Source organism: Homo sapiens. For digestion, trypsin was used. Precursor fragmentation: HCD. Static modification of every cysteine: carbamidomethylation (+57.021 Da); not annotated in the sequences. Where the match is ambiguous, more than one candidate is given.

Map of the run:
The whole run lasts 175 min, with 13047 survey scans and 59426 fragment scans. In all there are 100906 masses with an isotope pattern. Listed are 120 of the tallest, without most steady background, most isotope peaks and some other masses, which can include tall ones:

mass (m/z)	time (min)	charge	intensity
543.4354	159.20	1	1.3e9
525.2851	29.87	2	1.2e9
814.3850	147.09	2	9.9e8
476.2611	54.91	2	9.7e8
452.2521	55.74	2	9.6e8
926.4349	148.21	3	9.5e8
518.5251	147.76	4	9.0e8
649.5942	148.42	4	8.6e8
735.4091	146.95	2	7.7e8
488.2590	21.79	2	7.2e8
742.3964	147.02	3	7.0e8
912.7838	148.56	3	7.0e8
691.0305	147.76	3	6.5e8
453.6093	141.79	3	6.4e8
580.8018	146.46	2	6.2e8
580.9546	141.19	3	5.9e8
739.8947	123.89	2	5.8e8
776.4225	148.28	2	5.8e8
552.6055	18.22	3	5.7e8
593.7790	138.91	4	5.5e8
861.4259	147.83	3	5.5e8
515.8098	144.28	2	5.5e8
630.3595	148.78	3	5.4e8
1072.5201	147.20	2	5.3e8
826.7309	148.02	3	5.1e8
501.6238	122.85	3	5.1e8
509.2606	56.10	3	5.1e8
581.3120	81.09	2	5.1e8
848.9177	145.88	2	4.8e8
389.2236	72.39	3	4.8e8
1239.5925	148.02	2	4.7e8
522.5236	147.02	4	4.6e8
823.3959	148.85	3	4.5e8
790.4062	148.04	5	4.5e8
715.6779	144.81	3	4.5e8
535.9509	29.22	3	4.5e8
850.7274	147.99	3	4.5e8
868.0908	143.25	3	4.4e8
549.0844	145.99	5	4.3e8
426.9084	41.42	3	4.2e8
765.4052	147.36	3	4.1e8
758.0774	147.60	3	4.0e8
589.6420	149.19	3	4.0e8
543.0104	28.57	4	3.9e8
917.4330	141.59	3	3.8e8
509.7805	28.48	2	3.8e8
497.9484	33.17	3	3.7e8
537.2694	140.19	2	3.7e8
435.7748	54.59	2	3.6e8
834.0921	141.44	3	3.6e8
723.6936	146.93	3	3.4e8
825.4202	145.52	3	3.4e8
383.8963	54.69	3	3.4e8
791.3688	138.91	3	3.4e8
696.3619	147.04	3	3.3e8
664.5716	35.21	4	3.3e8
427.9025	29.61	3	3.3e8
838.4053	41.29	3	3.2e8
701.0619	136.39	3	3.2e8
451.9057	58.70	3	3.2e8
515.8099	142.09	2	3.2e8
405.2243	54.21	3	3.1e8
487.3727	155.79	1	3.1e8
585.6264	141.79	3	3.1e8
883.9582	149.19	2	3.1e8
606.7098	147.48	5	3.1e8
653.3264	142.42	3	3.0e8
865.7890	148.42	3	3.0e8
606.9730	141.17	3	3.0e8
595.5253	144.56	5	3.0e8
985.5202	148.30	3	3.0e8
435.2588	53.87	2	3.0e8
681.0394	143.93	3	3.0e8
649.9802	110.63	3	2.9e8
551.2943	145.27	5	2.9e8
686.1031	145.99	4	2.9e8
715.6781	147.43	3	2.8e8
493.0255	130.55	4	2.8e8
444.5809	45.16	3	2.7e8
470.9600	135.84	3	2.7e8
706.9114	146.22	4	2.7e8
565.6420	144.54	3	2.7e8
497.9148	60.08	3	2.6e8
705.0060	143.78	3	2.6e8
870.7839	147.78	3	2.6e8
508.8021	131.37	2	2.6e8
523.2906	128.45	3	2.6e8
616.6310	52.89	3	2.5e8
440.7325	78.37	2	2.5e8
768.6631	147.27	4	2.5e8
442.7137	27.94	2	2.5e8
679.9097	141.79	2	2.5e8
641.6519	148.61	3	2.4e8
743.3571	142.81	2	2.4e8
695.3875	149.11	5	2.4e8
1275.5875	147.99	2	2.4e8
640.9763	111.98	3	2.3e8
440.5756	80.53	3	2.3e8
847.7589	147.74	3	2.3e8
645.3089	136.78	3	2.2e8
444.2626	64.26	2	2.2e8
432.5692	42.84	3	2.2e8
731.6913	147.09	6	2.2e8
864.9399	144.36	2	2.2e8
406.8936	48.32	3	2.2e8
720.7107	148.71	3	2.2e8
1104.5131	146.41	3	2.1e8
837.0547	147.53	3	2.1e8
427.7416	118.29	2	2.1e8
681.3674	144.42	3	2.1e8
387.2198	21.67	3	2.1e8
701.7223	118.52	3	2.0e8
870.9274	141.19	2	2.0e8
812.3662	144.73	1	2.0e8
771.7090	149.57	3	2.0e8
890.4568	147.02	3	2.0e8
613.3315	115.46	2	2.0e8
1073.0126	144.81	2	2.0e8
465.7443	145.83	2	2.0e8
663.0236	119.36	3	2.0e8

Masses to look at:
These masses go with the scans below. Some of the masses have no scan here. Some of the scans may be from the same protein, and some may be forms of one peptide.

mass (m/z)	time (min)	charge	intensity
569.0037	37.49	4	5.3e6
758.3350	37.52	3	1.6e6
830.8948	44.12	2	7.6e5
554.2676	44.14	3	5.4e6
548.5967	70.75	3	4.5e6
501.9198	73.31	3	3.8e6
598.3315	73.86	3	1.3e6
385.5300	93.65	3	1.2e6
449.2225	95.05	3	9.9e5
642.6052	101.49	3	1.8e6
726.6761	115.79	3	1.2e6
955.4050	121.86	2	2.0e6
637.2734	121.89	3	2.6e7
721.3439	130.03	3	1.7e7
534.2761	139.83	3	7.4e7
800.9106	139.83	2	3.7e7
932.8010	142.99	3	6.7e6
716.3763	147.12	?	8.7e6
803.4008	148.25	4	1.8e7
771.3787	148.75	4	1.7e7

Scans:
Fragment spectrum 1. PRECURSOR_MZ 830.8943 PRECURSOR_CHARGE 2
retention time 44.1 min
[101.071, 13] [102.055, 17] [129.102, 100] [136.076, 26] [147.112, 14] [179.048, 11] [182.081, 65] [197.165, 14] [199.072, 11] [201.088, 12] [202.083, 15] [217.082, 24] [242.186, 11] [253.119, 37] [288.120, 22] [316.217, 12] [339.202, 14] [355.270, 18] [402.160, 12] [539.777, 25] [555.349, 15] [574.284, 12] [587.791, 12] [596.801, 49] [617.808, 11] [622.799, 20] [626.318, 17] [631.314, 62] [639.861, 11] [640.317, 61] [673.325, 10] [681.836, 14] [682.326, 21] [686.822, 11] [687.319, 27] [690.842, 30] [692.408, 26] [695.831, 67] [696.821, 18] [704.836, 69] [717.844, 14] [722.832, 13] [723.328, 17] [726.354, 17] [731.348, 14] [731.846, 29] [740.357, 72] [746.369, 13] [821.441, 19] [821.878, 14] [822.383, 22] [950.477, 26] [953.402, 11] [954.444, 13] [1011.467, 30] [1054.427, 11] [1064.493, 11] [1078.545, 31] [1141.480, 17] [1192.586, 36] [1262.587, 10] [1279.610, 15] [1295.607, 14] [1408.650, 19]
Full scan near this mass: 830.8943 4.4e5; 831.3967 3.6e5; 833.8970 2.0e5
Ions assigned: y1 182.08, y2 253.12, b2 242.19, b3 355.27, b5 555.35, b6 692.41, b7 821.44, b8 950.48, b9 1078.55, b9^2 539.78, b10 1192.59, b10^2 596.80, b11 1279.61, b11^2 640.32, b12 1408.65, b12^2 704.84, b13^2 740.36, b10-H2O^2 587.79, b11-NH3 1262.59, b11-H2O^2 631.31, b12-H2O^2 695.83, b13-H2O^2 731.35, b13-NH3^2 731.85, prec-H2O^2 821.88, prec-NH3^2 822.38, int SE-H2O 199.07, int EA 201.09, int NS 202.08, int SE 217.08, int SEA 288.12, int NSEA 402.16, Imm-Q 101.07, Imm-E 102.06, Imm-Y 136.08
Best match: KLLEAHEEQNSEAY, very high, 99%
Source protein: Beta-soluble NSF attachment protein (NAPB, Q9H115)

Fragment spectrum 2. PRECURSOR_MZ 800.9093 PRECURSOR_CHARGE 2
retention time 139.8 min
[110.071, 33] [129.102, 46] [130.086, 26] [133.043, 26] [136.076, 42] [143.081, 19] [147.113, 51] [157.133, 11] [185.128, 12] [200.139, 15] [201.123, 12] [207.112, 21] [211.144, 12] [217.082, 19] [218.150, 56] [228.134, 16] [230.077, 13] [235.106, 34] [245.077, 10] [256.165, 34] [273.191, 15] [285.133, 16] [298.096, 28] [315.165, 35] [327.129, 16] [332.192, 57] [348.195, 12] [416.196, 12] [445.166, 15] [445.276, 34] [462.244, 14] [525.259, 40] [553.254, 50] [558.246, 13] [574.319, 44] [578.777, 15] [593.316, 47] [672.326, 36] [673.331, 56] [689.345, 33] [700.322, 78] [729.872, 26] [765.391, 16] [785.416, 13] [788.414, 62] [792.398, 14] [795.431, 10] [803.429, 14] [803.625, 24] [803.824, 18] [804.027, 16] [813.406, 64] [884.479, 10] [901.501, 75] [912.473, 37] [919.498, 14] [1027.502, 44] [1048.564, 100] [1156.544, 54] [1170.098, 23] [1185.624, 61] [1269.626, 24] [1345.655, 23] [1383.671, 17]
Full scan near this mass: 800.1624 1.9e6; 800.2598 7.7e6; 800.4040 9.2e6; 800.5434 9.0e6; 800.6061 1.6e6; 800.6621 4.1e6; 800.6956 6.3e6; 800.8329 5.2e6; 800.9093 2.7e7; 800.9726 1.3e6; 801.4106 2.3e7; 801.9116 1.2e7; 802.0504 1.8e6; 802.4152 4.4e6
Ions assigned: y1 147.11, y2 218.15, y3 332.19, y4 445.28, y5 574.32, y6 689.35, y7 788.41, y8 901.50, y9 1048.56, y10 1185.62, y10^2 593.32, y11 1345.66, y11^2 673.33, y12^2 729.87, y13^2 765.39, b2 143.08, b3 256.17, b4 416.20, b5 553.25, b6 700.32, b7 813.41, b8 912.47, b9 1027.50, b10 1156.54, b10^2 578.78, b11 1269.63, b12 1383.67, y1-H2O 129.10, y1-NH3 130.09, y2-H2O 200.14, y2-NH3 201.12, y3-NH3 315.17, y8-NH3 884.48, a5 525.26, a6 672.33, a7 785.42, prec-NH3^2 792.40, int AL-CO 157.13, int AL 185.13, int DE-CO 217.08, int LN 228.13, int DE 245.08, int HF 285.13, int CH 298.10, int CHF 445.17, int LCHF 558.25, Imm-H 110.07, Imm-C(cam) 133.04
Best match: AALCHFIVDELNAK, very high, 99%
Source protein: Beta-soluble NSF attachment protein (NAPB, Q9H115)

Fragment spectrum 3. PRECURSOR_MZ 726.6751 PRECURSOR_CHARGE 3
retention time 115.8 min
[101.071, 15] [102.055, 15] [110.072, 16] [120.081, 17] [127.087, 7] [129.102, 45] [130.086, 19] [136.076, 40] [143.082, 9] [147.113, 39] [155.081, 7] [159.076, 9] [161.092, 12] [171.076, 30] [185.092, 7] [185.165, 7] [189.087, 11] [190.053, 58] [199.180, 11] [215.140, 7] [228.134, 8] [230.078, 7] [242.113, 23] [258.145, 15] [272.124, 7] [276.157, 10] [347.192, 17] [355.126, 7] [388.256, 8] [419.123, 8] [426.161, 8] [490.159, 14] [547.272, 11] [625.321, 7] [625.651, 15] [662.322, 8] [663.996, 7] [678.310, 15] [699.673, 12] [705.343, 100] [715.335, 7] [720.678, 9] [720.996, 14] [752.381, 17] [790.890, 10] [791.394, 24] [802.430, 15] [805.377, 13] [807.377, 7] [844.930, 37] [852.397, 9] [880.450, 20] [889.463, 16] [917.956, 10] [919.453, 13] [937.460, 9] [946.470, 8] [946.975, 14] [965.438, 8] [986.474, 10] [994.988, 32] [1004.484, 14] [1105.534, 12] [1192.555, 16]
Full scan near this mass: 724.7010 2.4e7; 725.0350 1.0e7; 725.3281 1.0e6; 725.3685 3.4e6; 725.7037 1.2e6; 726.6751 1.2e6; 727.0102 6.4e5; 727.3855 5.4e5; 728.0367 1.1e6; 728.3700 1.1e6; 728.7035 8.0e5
Ions assigned: y1 147.11, y2 276.16, y3 347.19, y5 547.27, y6 678.31, y7 791.39, y8 919.45, y13^2 752.38, y15^2 844.93, y16^2 880.45, y17^3 625.32, y18^2 994.99, b1 190.05, b3 419.12, b4 490.16, y1-H2O 129.10, y1-NH3 130.09, y2-H2O 258.15, y18-NH3^2 986.47, b3-CH4SO 355.13, b4-CH4SO 426.16, b14-H2O^2 807.38, prec-CH4SO^3 705.34, prec-H2O^3 720.68, prec-NH3^3 721.00, int AEA 272.12, Imm-Q 101.07, Imm-E 102.06, y17^3 13C 625.65
Best match: (ac)-M(ox)DNAGKEREAVQLMAEAEK, very high, 99%
Source protein: Beta-soluble NSF attachment protein (NAPB, Q9H115)
Further peaks fit a co-eluting peptide: TSASTDSPWMGLAK [z=2] - b2 189.09, y4 388.26, y7 802.43, y8 889.46, y9 1004.48, y10 1105.53

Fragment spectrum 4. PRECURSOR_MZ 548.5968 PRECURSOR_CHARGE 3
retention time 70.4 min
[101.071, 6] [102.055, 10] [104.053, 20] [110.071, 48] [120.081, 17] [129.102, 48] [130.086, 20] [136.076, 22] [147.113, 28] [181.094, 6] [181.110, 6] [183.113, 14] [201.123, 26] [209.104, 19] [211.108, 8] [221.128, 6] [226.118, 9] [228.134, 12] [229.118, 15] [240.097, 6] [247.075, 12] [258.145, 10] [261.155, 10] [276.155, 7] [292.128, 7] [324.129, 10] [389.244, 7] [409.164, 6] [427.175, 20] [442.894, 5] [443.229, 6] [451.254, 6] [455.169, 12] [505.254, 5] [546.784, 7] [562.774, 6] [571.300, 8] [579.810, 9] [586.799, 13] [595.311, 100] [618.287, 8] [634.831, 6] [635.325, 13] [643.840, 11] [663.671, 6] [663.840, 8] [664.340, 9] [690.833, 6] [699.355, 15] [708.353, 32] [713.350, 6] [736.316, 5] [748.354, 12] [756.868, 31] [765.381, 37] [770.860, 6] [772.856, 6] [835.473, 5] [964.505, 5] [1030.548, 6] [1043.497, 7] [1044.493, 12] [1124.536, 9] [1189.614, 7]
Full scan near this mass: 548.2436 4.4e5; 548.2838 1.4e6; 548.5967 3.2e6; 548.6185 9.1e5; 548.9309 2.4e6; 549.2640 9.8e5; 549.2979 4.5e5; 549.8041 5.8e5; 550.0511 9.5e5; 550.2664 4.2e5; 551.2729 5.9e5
Ions assigned: y1 147.11, y2 261.16, y9^2 546.78, y10 1189.61, y10^2 595.31, y11^2 663.84, y11^3 442.89, y12^2 699.36, y13^2 756.87, b2 247.08, b4 455.17, y1-H2O 129.10, y1-NH3 130.09, y10-NH3^2 586.80, y13-NH3^2 748.35, a4 427.18, int AH 209.10, int DAH 324.13, Imm-M 104.05, Imm-H 110.07, Imm-F 120.08, y11^3 13C 443.23, y11^2 13C 664.34
Best match: MDAHPPRLFACSNK, very high, 99%
Source protein: Gelsolin (GSN, P06396)

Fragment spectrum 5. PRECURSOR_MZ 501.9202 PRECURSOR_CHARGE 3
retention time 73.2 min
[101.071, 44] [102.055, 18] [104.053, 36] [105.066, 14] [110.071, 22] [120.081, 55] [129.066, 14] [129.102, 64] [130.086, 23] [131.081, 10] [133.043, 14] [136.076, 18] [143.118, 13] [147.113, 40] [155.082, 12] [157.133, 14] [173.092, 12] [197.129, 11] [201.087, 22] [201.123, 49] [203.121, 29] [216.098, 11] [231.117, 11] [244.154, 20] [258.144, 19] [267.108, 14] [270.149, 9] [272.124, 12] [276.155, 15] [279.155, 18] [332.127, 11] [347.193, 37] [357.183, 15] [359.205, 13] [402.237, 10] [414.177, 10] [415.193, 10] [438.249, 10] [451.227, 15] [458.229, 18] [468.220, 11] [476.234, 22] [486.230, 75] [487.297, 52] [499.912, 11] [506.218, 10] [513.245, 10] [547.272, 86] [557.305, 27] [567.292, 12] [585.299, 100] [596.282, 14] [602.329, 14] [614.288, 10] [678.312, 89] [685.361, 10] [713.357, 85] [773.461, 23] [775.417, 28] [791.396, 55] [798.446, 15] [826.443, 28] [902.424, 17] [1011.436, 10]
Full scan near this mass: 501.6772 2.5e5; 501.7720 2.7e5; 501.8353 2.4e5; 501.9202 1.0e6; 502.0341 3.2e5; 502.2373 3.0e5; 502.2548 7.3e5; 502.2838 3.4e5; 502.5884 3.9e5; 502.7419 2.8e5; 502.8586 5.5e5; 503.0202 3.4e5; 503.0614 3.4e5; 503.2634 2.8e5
Against scan 3, this peptide measures about 674.26 Da lighter. The peaks in common include scan 3's y1, y2, y3, y5, y6 and y7.
Ions assigned: y1 147.11, y2 276.16, y3 347.19, y4 476.23, y5 547.27, y6 678.31, y7 791.40, b3 415.19, b4 486.23, b5 585.30, b6 713.36, b6^2 357.18, b7 826.44, y1-H2O 129.10, y1-NH3 130.09, y2-H2O 258.14, y4-H2O 458.23, y8-NH3 902.42, y8-H2O^2 451.23, b4-H2O 468.22, b5-H2O 567.29, a1 102.06, a5 557.31, a6 685.36, a7 798.45, int EA-CO 173.09, int EA 201.09, int AEA 272.12, int MAE 332.13, Imm-Q 101.07, Imm-M 104.05
Best match: EREAVQLMAEAEK, very high, 99%
Source protein: Beta-soluble NSF attachment protein (NAPB, Q9H115)

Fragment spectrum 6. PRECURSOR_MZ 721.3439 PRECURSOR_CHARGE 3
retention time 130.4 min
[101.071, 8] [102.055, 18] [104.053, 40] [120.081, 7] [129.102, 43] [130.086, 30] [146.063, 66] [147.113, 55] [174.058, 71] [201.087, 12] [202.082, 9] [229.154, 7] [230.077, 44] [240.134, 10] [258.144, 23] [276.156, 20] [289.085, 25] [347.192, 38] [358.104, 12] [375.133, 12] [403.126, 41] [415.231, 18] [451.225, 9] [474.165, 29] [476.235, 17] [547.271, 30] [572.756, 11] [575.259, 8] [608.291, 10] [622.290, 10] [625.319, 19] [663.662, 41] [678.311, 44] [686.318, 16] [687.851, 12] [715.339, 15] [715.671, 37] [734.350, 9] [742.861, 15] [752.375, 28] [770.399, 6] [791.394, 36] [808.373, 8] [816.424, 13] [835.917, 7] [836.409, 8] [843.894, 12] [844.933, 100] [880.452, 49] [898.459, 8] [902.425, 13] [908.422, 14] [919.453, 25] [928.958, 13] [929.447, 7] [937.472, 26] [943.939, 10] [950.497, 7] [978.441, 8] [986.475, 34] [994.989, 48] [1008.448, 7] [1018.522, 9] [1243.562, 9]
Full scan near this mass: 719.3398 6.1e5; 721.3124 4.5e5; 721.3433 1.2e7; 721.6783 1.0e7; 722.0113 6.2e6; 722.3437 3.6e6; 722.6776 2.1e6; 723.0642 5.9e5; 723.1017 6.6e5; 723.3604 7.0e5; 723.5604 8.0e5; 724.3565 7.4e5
Against scan 3, this peptide measures about 15.99 Da lighter. Shared peaks include that scan's y6, y7, y8, y13^2, y15^2, y16^2, y17^3 and y18^2. Moved by the same mass: that scan's b1 to 174.06, b3 to 403.13, b4 to 474.17.
Ions assigned: y1 147.11, y2 276.16, y3 347.19, y4 476.24, y5 547.27, y6 678.31, y7 791.39, y8 919.45, y9 1018.52, y12^2 687.85, y13^2 752.38, y14^2 816.42, y15^2 844.93, y16^2 880.45, y17^2 937.47, y17^3 625.32, y18^2 994.99, y18^3 663.66, b1 174.06, b2 289.09, b3 403.13, b4 474.17, b10^2 572.76, b11 1243.56, b11^2 622.29, b12^2 686.32, b13^2 742.86, b14^2 808.37, b15^2 843.89, b16^2 908.42, b17^2 943.94, y1-H2O 129.10, y1-NH3 130.09, y2-H2O 258.14, y8-NH3 902.43, y8-H2O^2 451.23, y17-NH3^2 928.96, y18-NH3^2 986.48, b13-NH3^2 734.35, a1 146.06, a3 375.13, prec-H2O^3 715.34, prec-NH3^3 715.67, int EA 201.09, int DN-CO 202.08, int DN 230.08, Imm-Q 101.07, Imm-E 102.06, Imm-M 104.05
Best match: (ac)-MDNAGKEREAVQLMAEAEK, very high, 99%
Source protein: Beta-soluble NSF attachment protein (NAPB, Q9H115)

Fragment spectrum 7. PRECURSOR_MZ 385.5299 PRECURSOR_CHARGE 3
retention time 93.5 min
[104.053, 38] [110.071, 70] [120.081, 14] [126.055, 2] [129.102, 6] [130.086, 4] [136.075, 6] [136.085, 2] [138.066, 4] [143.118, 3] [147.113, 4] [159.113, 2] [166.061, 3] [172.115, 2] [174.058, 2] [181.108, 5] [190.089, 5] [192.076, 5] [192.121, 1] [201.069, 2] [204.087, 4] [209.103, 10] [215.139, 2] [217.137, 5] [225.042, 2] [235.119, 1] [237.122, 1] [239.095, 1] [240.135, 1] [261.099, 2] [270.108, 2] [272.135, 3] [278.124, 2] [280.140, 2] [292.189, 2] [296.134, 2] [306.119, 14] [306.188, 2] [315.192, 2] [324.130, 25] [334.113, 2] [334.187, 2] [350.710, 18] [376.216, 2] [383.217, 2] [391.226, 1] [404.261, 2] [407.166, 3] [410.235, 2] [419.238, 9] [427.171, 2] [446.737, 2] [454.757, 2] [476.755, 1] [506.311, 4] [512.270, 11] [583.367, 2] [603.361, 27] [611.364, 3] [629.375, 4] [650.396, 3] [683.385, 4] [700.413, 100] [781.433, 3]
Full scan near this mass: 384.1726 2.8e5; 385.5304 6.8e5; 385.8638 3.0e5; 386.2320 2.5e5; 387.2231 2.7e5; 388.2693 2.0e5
Compared with scan 4, this peptide measures about 489.20 Da lighter. Moved by the same mass, divided by the ion's charge: scan 4's y10 to 700.41 (y6 here), y10^2 to 350.71 (y6^2 here), y11^2 to 419.24 (y7^2 here), y12^2 to 454.76 (y8^2 here), y13^2 to 512.27 (y9^2 here).
Ions assigned: y2 237.12, y4 506.31, y5 603.36, y6 700.41, y6^2 350.71, y7^2 419.24, y8^2 454.76, y9^2 512.27, y6-NH3 683.39, int AH-CO 181.11, int AH 209.10, int HP 235.12, int DAH 324.13, int PPRLF 611.36, Imm-M 104.05, Imm-H 110.07, Imm-F 120.08
Best match: MDAHPPRLFA, very high, 99%
Source protein: Gelsolin (GSN, P06396)

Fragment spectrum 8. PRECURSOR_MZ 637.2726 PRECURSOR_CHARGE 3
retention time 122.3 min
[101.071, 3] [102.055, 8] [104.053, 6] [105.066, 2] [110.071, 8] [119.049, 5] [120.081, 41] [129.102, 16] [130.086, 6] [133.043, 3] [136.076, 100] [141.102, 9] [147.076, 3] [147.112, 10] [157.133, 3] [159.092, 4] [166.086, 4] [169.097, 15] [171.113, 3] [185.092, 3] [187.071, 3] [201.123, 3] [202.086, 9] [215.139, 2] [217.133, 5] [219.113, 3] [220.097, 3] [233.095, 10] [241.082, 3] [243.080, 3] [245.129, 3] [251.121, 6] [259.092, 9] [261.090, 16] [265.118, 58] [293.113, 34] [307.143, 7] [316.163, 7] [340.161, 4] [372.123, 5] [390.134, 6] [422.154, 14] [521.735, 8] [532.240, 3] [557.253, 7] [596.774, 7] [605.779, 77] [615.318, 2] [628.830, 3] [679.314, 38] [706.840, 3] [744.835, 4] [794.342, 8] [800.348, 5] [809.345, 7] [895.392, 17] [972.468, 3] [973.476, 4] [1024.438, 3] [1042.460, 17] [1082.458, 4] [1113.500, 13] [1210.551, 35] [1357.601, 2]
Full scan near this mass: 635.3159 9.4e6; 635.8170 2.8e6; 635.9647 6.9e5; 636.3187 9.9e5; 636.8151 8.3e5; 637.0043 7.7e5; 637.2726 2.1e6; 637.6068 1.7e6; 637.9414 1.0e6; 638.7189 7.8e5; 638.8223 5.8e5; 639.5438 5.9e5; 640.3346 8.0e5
Ions assigned: y1 147.11, y2 307.14, y5 679.31, y5^2 340.16, y6 794.34, y7 895.39, y8 1042.46, y8^2 521.74, y9 1113.50, y9^2 557.25, y10 1210.55, y10^2 605.78, y12^2 744.84, y13^2 809.35, b2 293.11, b3 422.15, y1-H2O 129.10, y1-NH3 130.09, y8-H2O 1024.44, y10-H2O^2 596.77, y13-H2O^2 800.35, a2 265.12, int PA-CO 141.10, int PA 169.10, int FP-CO 217.13, int AF 219.11, int EM-CO 233.10, int EE-H2O 241.08, int EM-H2O 243.08, int FP 245.13, int EE 259.09, int EM 261.09, int FPA 316.16, int EEM-H2O 372.12, int EEM 390.13, int PAFTD 532.24, Imm-E 102.06, Imm-M 104.05, Imm-F 120.08, Imm-C(cam) 133.04, Imm-Y 136.08
Best match: YEEMFPAFTDSRECK, very high, 99%
Source protein: Beta-soluble NSF attachment protein (NAPB, Q9H115)

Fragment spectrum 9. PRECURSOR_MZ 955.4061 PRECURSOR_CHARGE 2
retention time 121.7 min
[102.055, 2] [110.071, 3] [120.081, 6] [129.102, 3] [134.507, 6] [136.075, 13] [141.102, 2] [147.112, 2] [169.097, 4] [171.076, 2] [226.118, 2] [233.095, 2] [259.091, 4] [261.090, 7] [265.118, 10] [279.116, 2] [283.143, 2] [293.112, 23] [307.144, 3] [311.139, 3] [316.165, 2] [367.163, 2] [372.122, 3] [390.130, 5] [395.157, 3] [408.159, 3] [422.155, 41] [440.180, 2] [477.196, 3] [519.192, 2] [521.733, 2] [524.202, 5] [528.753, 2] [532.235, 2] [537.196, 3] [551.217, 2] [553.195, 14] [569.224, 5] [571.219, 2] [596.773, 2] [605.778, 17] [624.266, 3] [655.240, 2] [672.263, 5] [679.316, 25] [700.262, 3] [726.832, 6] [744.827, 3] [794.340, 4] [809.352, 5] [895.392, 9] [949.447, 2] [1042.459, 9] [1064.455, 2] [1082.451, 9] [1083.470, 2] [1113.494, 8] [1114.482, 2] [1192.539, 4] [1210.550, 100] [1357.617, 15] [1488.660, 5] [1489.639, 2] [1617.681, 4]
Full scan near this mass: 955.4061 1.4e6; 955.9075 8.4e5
Same neutral mass as scan 8, at another charge. Recurring here: scan 8's y7, y8, y8^2, y9, y10, y10^2, y12^2 and y13^2.
Ions assigned: y1 147.11, y2 307.14, y5 679.32, y6 794.34, y7 895.39, y8 1042.46, y8^2 521.73, y9 1113.49, y10 1210.55, y10^2 605.78, y11 1357.62, y12 1488.66, y12^2 744.83, y13^2 809.35, b2 293.11, b3 422.16, b4 553.20, b5 700.26, y1-H2O 129.10, y10-H2O 1192.54, y10-H2O^2 596.77, a2 265.12, a5 672.26, int PA-CO 141.10, int PA 169.10, int EM-CO 233.10, int EE 259.09, int EM 261.09, int MF 279.12, int FPA 316.17, int EEM-H2O 372.12, int EEM 390.13, int EMF 408.16, int PAFTD 532.24, int EEMF 537.20, Imm-E 102.06, Imm-F 120.08, Imm-Y 136.08
Best match: YEEMFPAFTDSRECK, very high, 99%
Source protein: Beta-soluble NSF attachment protein (NAPB, Q9H115)

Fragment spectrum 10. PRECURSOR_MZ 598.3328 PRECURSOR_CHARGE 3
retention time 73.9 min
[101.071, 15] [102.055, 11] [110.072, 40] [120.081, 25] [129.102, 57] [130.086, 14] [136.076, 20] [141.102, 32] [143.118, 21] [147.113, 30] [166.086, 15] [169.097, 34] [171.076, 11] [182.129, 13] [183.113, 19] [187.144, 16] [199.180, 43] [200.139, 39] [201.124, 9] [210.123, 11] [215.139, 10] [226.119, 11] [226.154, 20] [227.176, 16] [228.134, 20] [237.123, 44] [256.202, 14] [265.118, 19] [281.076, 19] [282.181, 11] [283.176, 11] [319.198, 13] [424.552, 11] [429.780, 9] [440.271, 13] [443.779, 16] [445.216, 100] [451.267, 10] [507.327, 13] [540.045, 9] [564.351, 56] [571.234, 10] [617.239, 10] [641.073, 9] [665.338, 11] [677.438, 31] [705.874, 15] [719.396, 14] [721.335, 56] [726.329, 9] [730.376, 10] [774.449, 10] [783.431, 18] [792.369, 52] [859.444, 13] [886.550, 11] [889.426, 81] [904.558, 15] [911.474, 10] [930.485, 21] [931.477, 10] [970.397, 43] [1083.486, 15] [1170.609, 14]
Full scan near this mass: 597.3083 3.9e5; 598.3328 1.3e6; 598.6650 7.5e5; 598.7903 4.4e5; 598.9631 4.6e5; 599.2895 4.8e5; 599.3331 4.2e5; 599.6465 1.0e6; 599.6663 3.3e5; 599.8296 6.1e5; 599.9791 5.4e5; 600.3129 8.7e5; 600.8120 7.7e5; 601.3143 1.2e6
Ions assigned: y1 147.11, y3 319.20, y7 721.34, y8 792.37, y9 889.43, y9^2 445.22, y12 1170.61, y16^2 783.43, b2 228.13, b9 904.56, y1-H2O 129.10, y1-NH3 130.09, y2-NH3 201.12, b2-H2O 210.12, b8-NH3 774.45, b9-H2O 886.55, b9-H2O^2 443.78, a1 101.07, a2 200.14, int PAG 226.12, int PAL 282.18, int GPK 283.18, int PKPAL 507.33, int PAGTED 571.23, Imm-E 102.06
Best match: QVLGPKPALPAGTEDTAK, high, 90%
Source protein: Gelsolin (GSN, P06396)

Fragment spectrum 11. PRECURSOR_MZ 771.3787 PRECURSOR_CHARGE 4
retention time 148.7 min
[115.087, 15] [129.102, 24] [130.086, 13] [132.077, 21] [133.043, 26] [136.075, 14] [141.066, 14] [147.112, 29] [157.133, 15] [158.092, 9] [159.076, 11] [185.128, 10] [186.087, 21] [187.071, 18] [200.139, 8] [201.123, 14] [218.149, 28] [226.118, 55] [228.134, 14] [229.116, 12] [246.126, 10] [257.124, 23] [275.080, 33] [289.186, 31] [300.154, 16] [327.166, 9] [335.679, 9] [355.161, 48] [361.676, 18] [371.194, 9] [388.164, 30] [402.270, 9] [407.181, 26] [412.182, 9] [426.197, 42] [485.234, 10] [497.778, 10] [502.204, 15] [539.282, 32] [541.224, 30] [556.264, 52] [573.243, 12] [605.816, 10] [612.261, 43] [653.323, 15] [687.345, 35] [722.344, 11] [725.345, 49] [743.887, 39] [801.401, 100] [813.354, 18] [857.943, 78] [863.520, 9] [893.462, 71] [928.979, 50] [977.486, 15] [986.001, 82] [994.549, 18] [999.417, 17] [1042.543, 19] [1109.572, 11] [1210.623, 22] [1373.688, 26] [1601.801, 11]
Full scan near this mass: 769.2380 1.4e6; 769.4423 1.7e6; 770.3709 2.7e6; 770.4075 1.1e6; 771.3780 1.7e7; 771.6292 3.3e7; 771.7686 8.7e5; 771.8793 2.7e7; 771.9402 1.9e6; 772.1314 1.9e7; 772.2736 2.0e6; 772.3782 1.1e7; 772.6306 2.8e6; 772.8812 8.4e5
Ions assigned: y1 147.11, y2 218.15, y3 289.19, y4 402.27, y9 994.55, y9^2 497.78, y10 1109.57, y11 1210.62, y11^2 605.82, y12 1373.69, y12^2 687.35, y13^2 743.89, y14 1601.80, y14^2 801.40, y15^2 857.94, y16^2 893.46, y17^2 928.98, y18^2 986.00, y19^2 1042.54, b2 187.07, b4 412.18, b5 541.22, b6 612.26, b7 725.35, b9 999.42, y1-H2O 129.10, y1-NH3 130.09, y2-H2O 200.14, y2-NH3 201.12, y18-NH3^2 977.49, a2 159.08, int AI-CO 157.13, int NA-CO 158.09, int AI 185.13, int NA 186.09, int PQ 226.12, int IN 228.13, int ID 229.12, int NAA 257.12, int NC 275.08, int AID 300.15, int PQE 355.16, int AAID 371.19, int INC 388.16, int PQEA 426.20, int NCLN 502.20, int PQEAI 539.28, int PQEAIN 653.32, Imm-C(cam) 133.04, Imm-Y 136.08
Best match: ADPQEAINCLNAAIDIYTDMGRFTIAAK, very high, 99%
Source protein: Beta-soluble NSF attachment protein (NAPB, Q9H115)

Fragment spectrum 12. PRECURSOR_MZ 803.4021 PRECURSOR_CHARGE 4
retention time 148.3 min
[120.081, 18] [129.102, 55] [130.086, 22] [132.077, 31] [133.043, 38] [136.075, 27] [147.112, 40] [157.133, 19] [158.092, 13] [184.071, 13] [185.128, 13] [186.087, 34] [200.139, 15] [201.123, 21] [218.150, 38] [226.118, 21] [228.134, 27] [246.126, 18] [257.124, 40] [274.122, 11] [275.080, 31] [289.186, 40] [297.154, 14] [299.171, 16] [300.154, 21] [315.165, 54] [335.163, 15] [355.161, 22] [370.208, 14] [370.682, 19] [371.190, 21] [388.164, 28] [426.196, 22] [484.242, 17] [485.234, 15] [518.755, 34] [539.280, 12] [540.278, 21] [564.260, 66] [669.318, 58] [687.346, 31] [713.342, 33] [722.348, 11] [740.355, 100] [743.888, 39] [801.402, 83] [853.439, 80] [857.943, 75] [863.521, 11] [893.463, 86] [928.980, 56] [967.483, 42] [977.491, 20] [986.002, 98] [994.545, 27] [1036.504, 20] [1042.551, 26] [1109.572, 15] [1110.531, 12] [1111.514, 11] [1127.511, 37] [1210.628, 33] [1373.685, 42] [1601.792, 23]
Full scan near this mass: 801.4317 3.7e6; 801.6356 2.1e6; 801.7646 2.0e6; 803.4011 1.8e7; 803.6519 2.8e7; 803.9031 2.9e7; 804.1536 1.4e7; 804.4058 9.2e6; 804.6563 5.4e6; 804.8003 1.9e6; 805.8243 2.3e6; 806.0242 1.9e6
Against scan 11, the neutral mass is about 128.09 Da heavier. The peaks in common include that scan's y13^2, y14, y14^2, y15^2, y16^2, y17^2, y18^2 and y19^2. Moved by the same mass: that scan's b2 to 315.17 (b3 here), b4 to 540.28 (b5 here), b5 to 669.32 (b6 here), b6 to 740.36 (b7 here), b7 to 853.44 (b8 here).
Ions assigned: y1 147.11, y2 218.15, y3 289.19, y9 994.55, y10 1109.57, y11 1210.63, y12 1373.69, y12^2 687.35, y13^2 743.89, y14 1601.79, y14^2 801.40, y15^2 857.94, y16^2 893.46, y17^2 928.98, y18^2 986.00, y19^2 1042.55, b2 200.14, b3 315.17, b5 540.28, b6 669.32, b6^2 335.16, b7 740.36, b7^2 370.68, b8 853.44, b9 967.48, b9^2 484.24, b10 1127.51, b10^2 564.26, b13^2 713.34, y1-H2O 129.10, y1-NH3 130.09, y2-NH3 201.12, y18-NH3^2 977.49, b3-H2O 297.15, b7-H2O 722.35, int AI-CO 157.13, int NA-CO 158.09, int AI 185.13, int NA 186.09, int PQ 226.12, int IN 228.13, int CL-CO 246.13, int NAA 257.12, int CL 274.12, int NC 275.08, int AIN 299.17, int AID 300.15, int PQE 355.16, int LNAA 370.21, int AAID 371.19, int INC 388.16, int PQEA 426.20, int PQEAI 539.28, Imm-F 120.08, Imm-C(cam) 133.04, Imm-Y 136.08
Best match: KADPQEAINCLNAAIDIYTDMGRFTIAAK, very high, 99%
Source protein: Beta-soluble NSF attachment protein (NAPB, Q9H115)

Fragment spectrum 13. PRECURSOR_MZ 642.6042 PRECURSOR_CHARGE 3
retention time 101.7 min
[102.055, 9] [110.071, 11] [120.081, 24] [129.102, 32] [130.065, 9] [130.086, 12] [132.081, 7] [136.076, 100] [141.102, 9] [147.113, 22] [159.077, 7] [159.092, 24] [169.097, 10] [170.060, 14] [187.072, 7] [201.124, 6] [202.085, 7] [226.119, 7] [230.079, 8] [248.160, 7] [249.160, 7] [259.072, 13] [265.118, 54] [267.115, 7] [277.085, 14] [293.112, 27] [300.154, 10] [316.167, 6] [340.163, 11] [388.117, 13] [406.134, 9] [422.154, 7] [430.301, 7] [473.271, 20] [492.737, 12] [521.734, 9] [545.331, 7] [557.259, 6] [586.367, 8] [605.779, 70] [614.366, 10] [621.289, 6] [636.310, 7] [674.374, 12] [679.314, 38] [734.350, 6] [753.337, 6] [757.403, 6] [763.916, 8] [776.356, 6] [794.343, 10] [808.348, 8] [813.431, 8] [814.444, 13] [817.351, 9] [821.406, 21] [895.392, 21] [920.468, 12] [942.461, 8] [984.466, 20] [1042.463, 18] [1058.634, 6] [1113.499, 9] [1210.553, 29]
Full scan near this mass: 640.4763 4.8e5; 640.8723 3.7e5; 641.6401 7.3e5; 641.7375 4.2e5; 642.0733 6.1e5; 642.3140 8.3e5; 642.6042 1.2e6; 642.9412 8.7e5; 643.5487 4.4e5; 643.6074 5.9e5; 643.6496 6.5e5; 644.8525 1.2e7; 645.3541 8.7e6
Compared with scan 9, the neutral mass is about 15.99 Da heavier. The peaks in common include scan 9's y5, y6, y7, y8, y8^2, y9, y10 and y10^2. Shifted by that mass, divided by the ion's charge: that scan's y13^2 to 817.35.
Ions assigned: y1 147.11, y5 679.31, y5^2 340.16, y6 794.34, y7 895.39, y8 1042.46, y8^2 521.73, y9 1113.50, y10 1210.55, y10^2 605.78, y13^2 817.35, b2 293.11, b3 422.15, y1-H2O 129.10, y1-NH3 130.09, y13-H2O^2 808.35, a2 265.12, int PA-CO 141.10, int PA 169.10, int EM(ox)-H2O 259.07, int EM(ox) 277.09, int FPA 316.17, Imm-E 102.06, Imm-F 120.08, Imm-Y 136.08
Best match: YEEM(ox)FPAFTDSRECK, very high, 99%
Source protein: Beta-soluble NSF attachment protein (NAPB, Q9H115)

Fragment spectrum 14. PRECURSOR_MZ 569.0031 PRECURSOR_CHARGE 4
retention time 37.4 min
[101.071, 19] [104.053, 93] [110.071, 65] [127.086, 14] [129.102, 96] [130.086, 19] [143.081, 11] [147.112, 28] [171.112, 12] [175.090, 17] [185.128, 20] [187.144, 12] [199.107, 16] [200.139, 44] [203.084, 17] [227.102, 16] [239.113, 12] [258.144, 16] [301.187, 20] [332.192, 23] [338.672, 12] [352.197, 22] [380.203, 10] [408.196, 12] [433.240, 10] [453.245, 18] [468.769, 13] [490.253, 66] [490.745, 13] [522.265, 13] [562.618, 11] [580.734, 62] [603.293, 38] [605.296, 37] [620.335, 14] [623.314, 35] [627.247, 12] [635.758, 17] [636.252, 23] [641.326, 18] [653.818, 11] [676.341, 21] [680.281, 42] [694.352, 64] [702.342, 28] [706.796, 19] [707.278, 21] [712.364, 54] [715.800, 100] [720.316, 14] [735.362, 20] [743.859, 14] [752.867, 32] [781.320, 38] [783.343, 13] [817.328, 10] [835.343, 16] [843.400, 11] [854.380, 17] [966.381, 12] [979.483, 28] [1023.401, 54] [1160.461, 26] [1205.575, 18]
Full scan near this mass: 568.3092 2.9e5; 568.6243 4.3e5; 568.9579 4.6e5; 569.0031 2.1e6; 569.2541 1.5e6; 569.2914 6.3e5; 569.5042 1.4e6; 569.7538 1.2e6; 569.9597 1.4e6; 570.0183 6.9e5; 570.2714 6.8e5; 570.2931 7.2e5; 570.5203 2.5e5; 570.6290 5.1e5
Ions assigned: y1 147.11, y3 332.19, y4 433.24, y7 720.32, y8 835.34, y9 966.38, y10 1023.40, y11 1160.46, y11^2 580.73, y13^2 680.28, y14^2 715.80, y15^2 781.32, b3 352.20, b4 453.25, b6 641.33, b7 712.36, b8 843.40, y1-H2O 129.10, y1-NH3 130.09, y2-NH3 258.14, y8-H2O 817.33, y12-H2O^2 635.76, y12-NH3^2 636.25, y14-H2O^2 706.80, b5-H2O 522.27, b6-H2O 623.31, b7-H2O 694.35, a2 187.14, int AA 143.08, int AM-CO 175.09, int AM 203.08, int HT 239.11, int AAQH 408.20, Imm-Q 101.07, Imm-M 104.05, Imm-H 110.07
Best match: TLHTSTAMAAQHGMDDDGTGQK, very high, 99%
Source protein: Gelsolin (GSN, P06396)

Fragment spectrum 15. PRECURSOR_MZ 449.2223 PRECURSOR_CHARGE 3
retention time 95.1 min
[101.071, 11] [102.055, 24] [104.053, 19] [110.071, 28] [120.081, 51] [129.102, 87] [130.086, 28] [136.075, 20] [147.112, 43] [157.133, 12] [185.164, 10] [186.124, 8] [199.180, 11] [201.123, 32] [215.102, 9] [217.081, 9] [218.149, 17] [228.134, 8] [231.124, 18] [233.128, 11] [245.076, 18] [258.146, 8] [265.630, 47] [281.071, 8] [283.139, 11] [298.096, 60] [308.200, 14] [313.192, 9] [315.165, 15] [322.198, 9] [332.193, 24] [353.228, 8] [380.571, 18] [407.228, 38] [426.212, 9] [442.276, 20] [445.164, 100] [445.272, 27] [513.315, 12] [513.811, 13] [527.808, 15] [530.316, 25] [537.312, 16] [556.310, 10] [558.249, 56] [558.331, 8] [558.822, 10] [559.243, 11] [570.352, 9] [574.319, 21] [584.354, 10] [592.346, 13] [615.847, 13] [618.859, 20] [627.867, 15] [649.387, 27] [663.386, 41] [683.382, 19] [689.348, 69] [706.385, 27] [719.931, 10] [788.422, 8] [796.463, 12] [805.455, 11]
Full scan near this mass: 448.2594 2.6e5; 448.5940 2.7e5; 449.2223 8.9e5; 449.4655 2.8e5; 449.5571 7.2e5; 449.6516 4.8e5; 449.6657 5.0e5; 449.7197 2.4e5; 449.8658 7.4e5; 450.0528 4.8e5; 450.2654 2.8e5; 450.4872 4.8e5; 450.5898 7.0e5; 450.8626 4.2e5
Relative to scan 2, the neutral mass is about 255.16 Da lighter. Shared peaks include that scan's y1, y2, y3, y4, y5 and y6. Shifted by that mass: that scan's b5 to 298.10 (b2 here), b6 to 445.16 (b3 here), b7 to 558.25 (b4 here).
Ions assigned: y1 147.11, y2 218.15, y3 332.19, y4 445.27, y5 574.32, y6 689.35, b2 298.10, b3 445.16, b4 558.25, y1-H2O 129.10, y1-NH3 130.09, y2-NH3 201.12, y3-NH3 315.17, y5-H2O 556.31, int VD 215.10, int DE-CO 217.08, int LN 228.13, int DE 245.08, Imm-E 102.06, Imm-H 110.07, Imm-F 120.08
Best match: CHFIVDELNAK, very high, 99%
Source protein: Beta-soluble NSF attachment protein (NAPB, Q9H115)

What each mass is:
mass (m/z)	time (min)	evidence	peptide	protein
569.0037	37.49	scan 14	TLHTSTAMAAQHGMDDDGTGQK	GSN
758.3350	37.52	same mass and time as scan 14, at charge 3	TLHTSTAMAAQHGMDDDGTGQK	GSN
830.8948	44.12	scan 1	KLLEAHEEQNSEAY	NAPB
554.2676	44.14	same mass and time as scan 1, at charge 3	KLLEAHEEQNSEAY	NAPB
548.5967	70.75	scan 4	MDAHPPRLFACSNK	GSN
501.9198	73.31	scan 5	EREAVQLMAEAEK	NAPB
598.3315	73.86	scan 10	QVLGPKPALPAGTEDTAK	GSN
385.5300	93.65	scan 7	MDAHPPRLFA	GSN
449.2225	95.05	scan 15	CHFIVDELNAK	NAPB
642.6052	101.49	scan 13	YEEM(ox)FPAFTDSRECK	NAPB
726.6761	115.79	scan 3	(ac)-M(ox)DNAGKEREAVQLMAEAEK	NAPB
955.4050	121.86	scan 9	YEEMFPAFTDSRECK	NAPB
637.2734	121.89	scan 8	YEEMFPAFTDSRECK	NAPB
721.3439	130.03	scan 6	(ac)-MDNAGKEREAVQLMAEAEK	NAPB
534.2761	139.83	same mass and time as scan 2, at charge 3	AALCHFIVDELNAK	NAPB
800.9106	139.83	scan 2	AALCHFIVDELNAK	NAPB
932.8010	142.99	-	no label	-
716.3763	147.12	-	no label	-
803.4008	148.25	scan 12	KADPQEAINCLNAAIDIYTDMGRFTIAAK	NAPB
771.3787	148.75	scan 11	ADPQEAINCLNAAIDIYTDMGRFTIAAK	NAPB

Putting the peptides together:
- Scans 1, 2, 3, 5, 6, 8, 9, 11, 12, 13 and 15: 8 peptides of Beta-soluble NSF attachment protein (NAPB, Q9H115). These scans cover residues 1-19, 94-122, 209-222, 228-242 and 246-259 of its 298 residues.
- Scans 4, 7, 10 and 14: 4 peptides of Gelsolin (GSN, P06396). These scans cover residues 272-289, 426-447 and 662-675 of its 782 residues.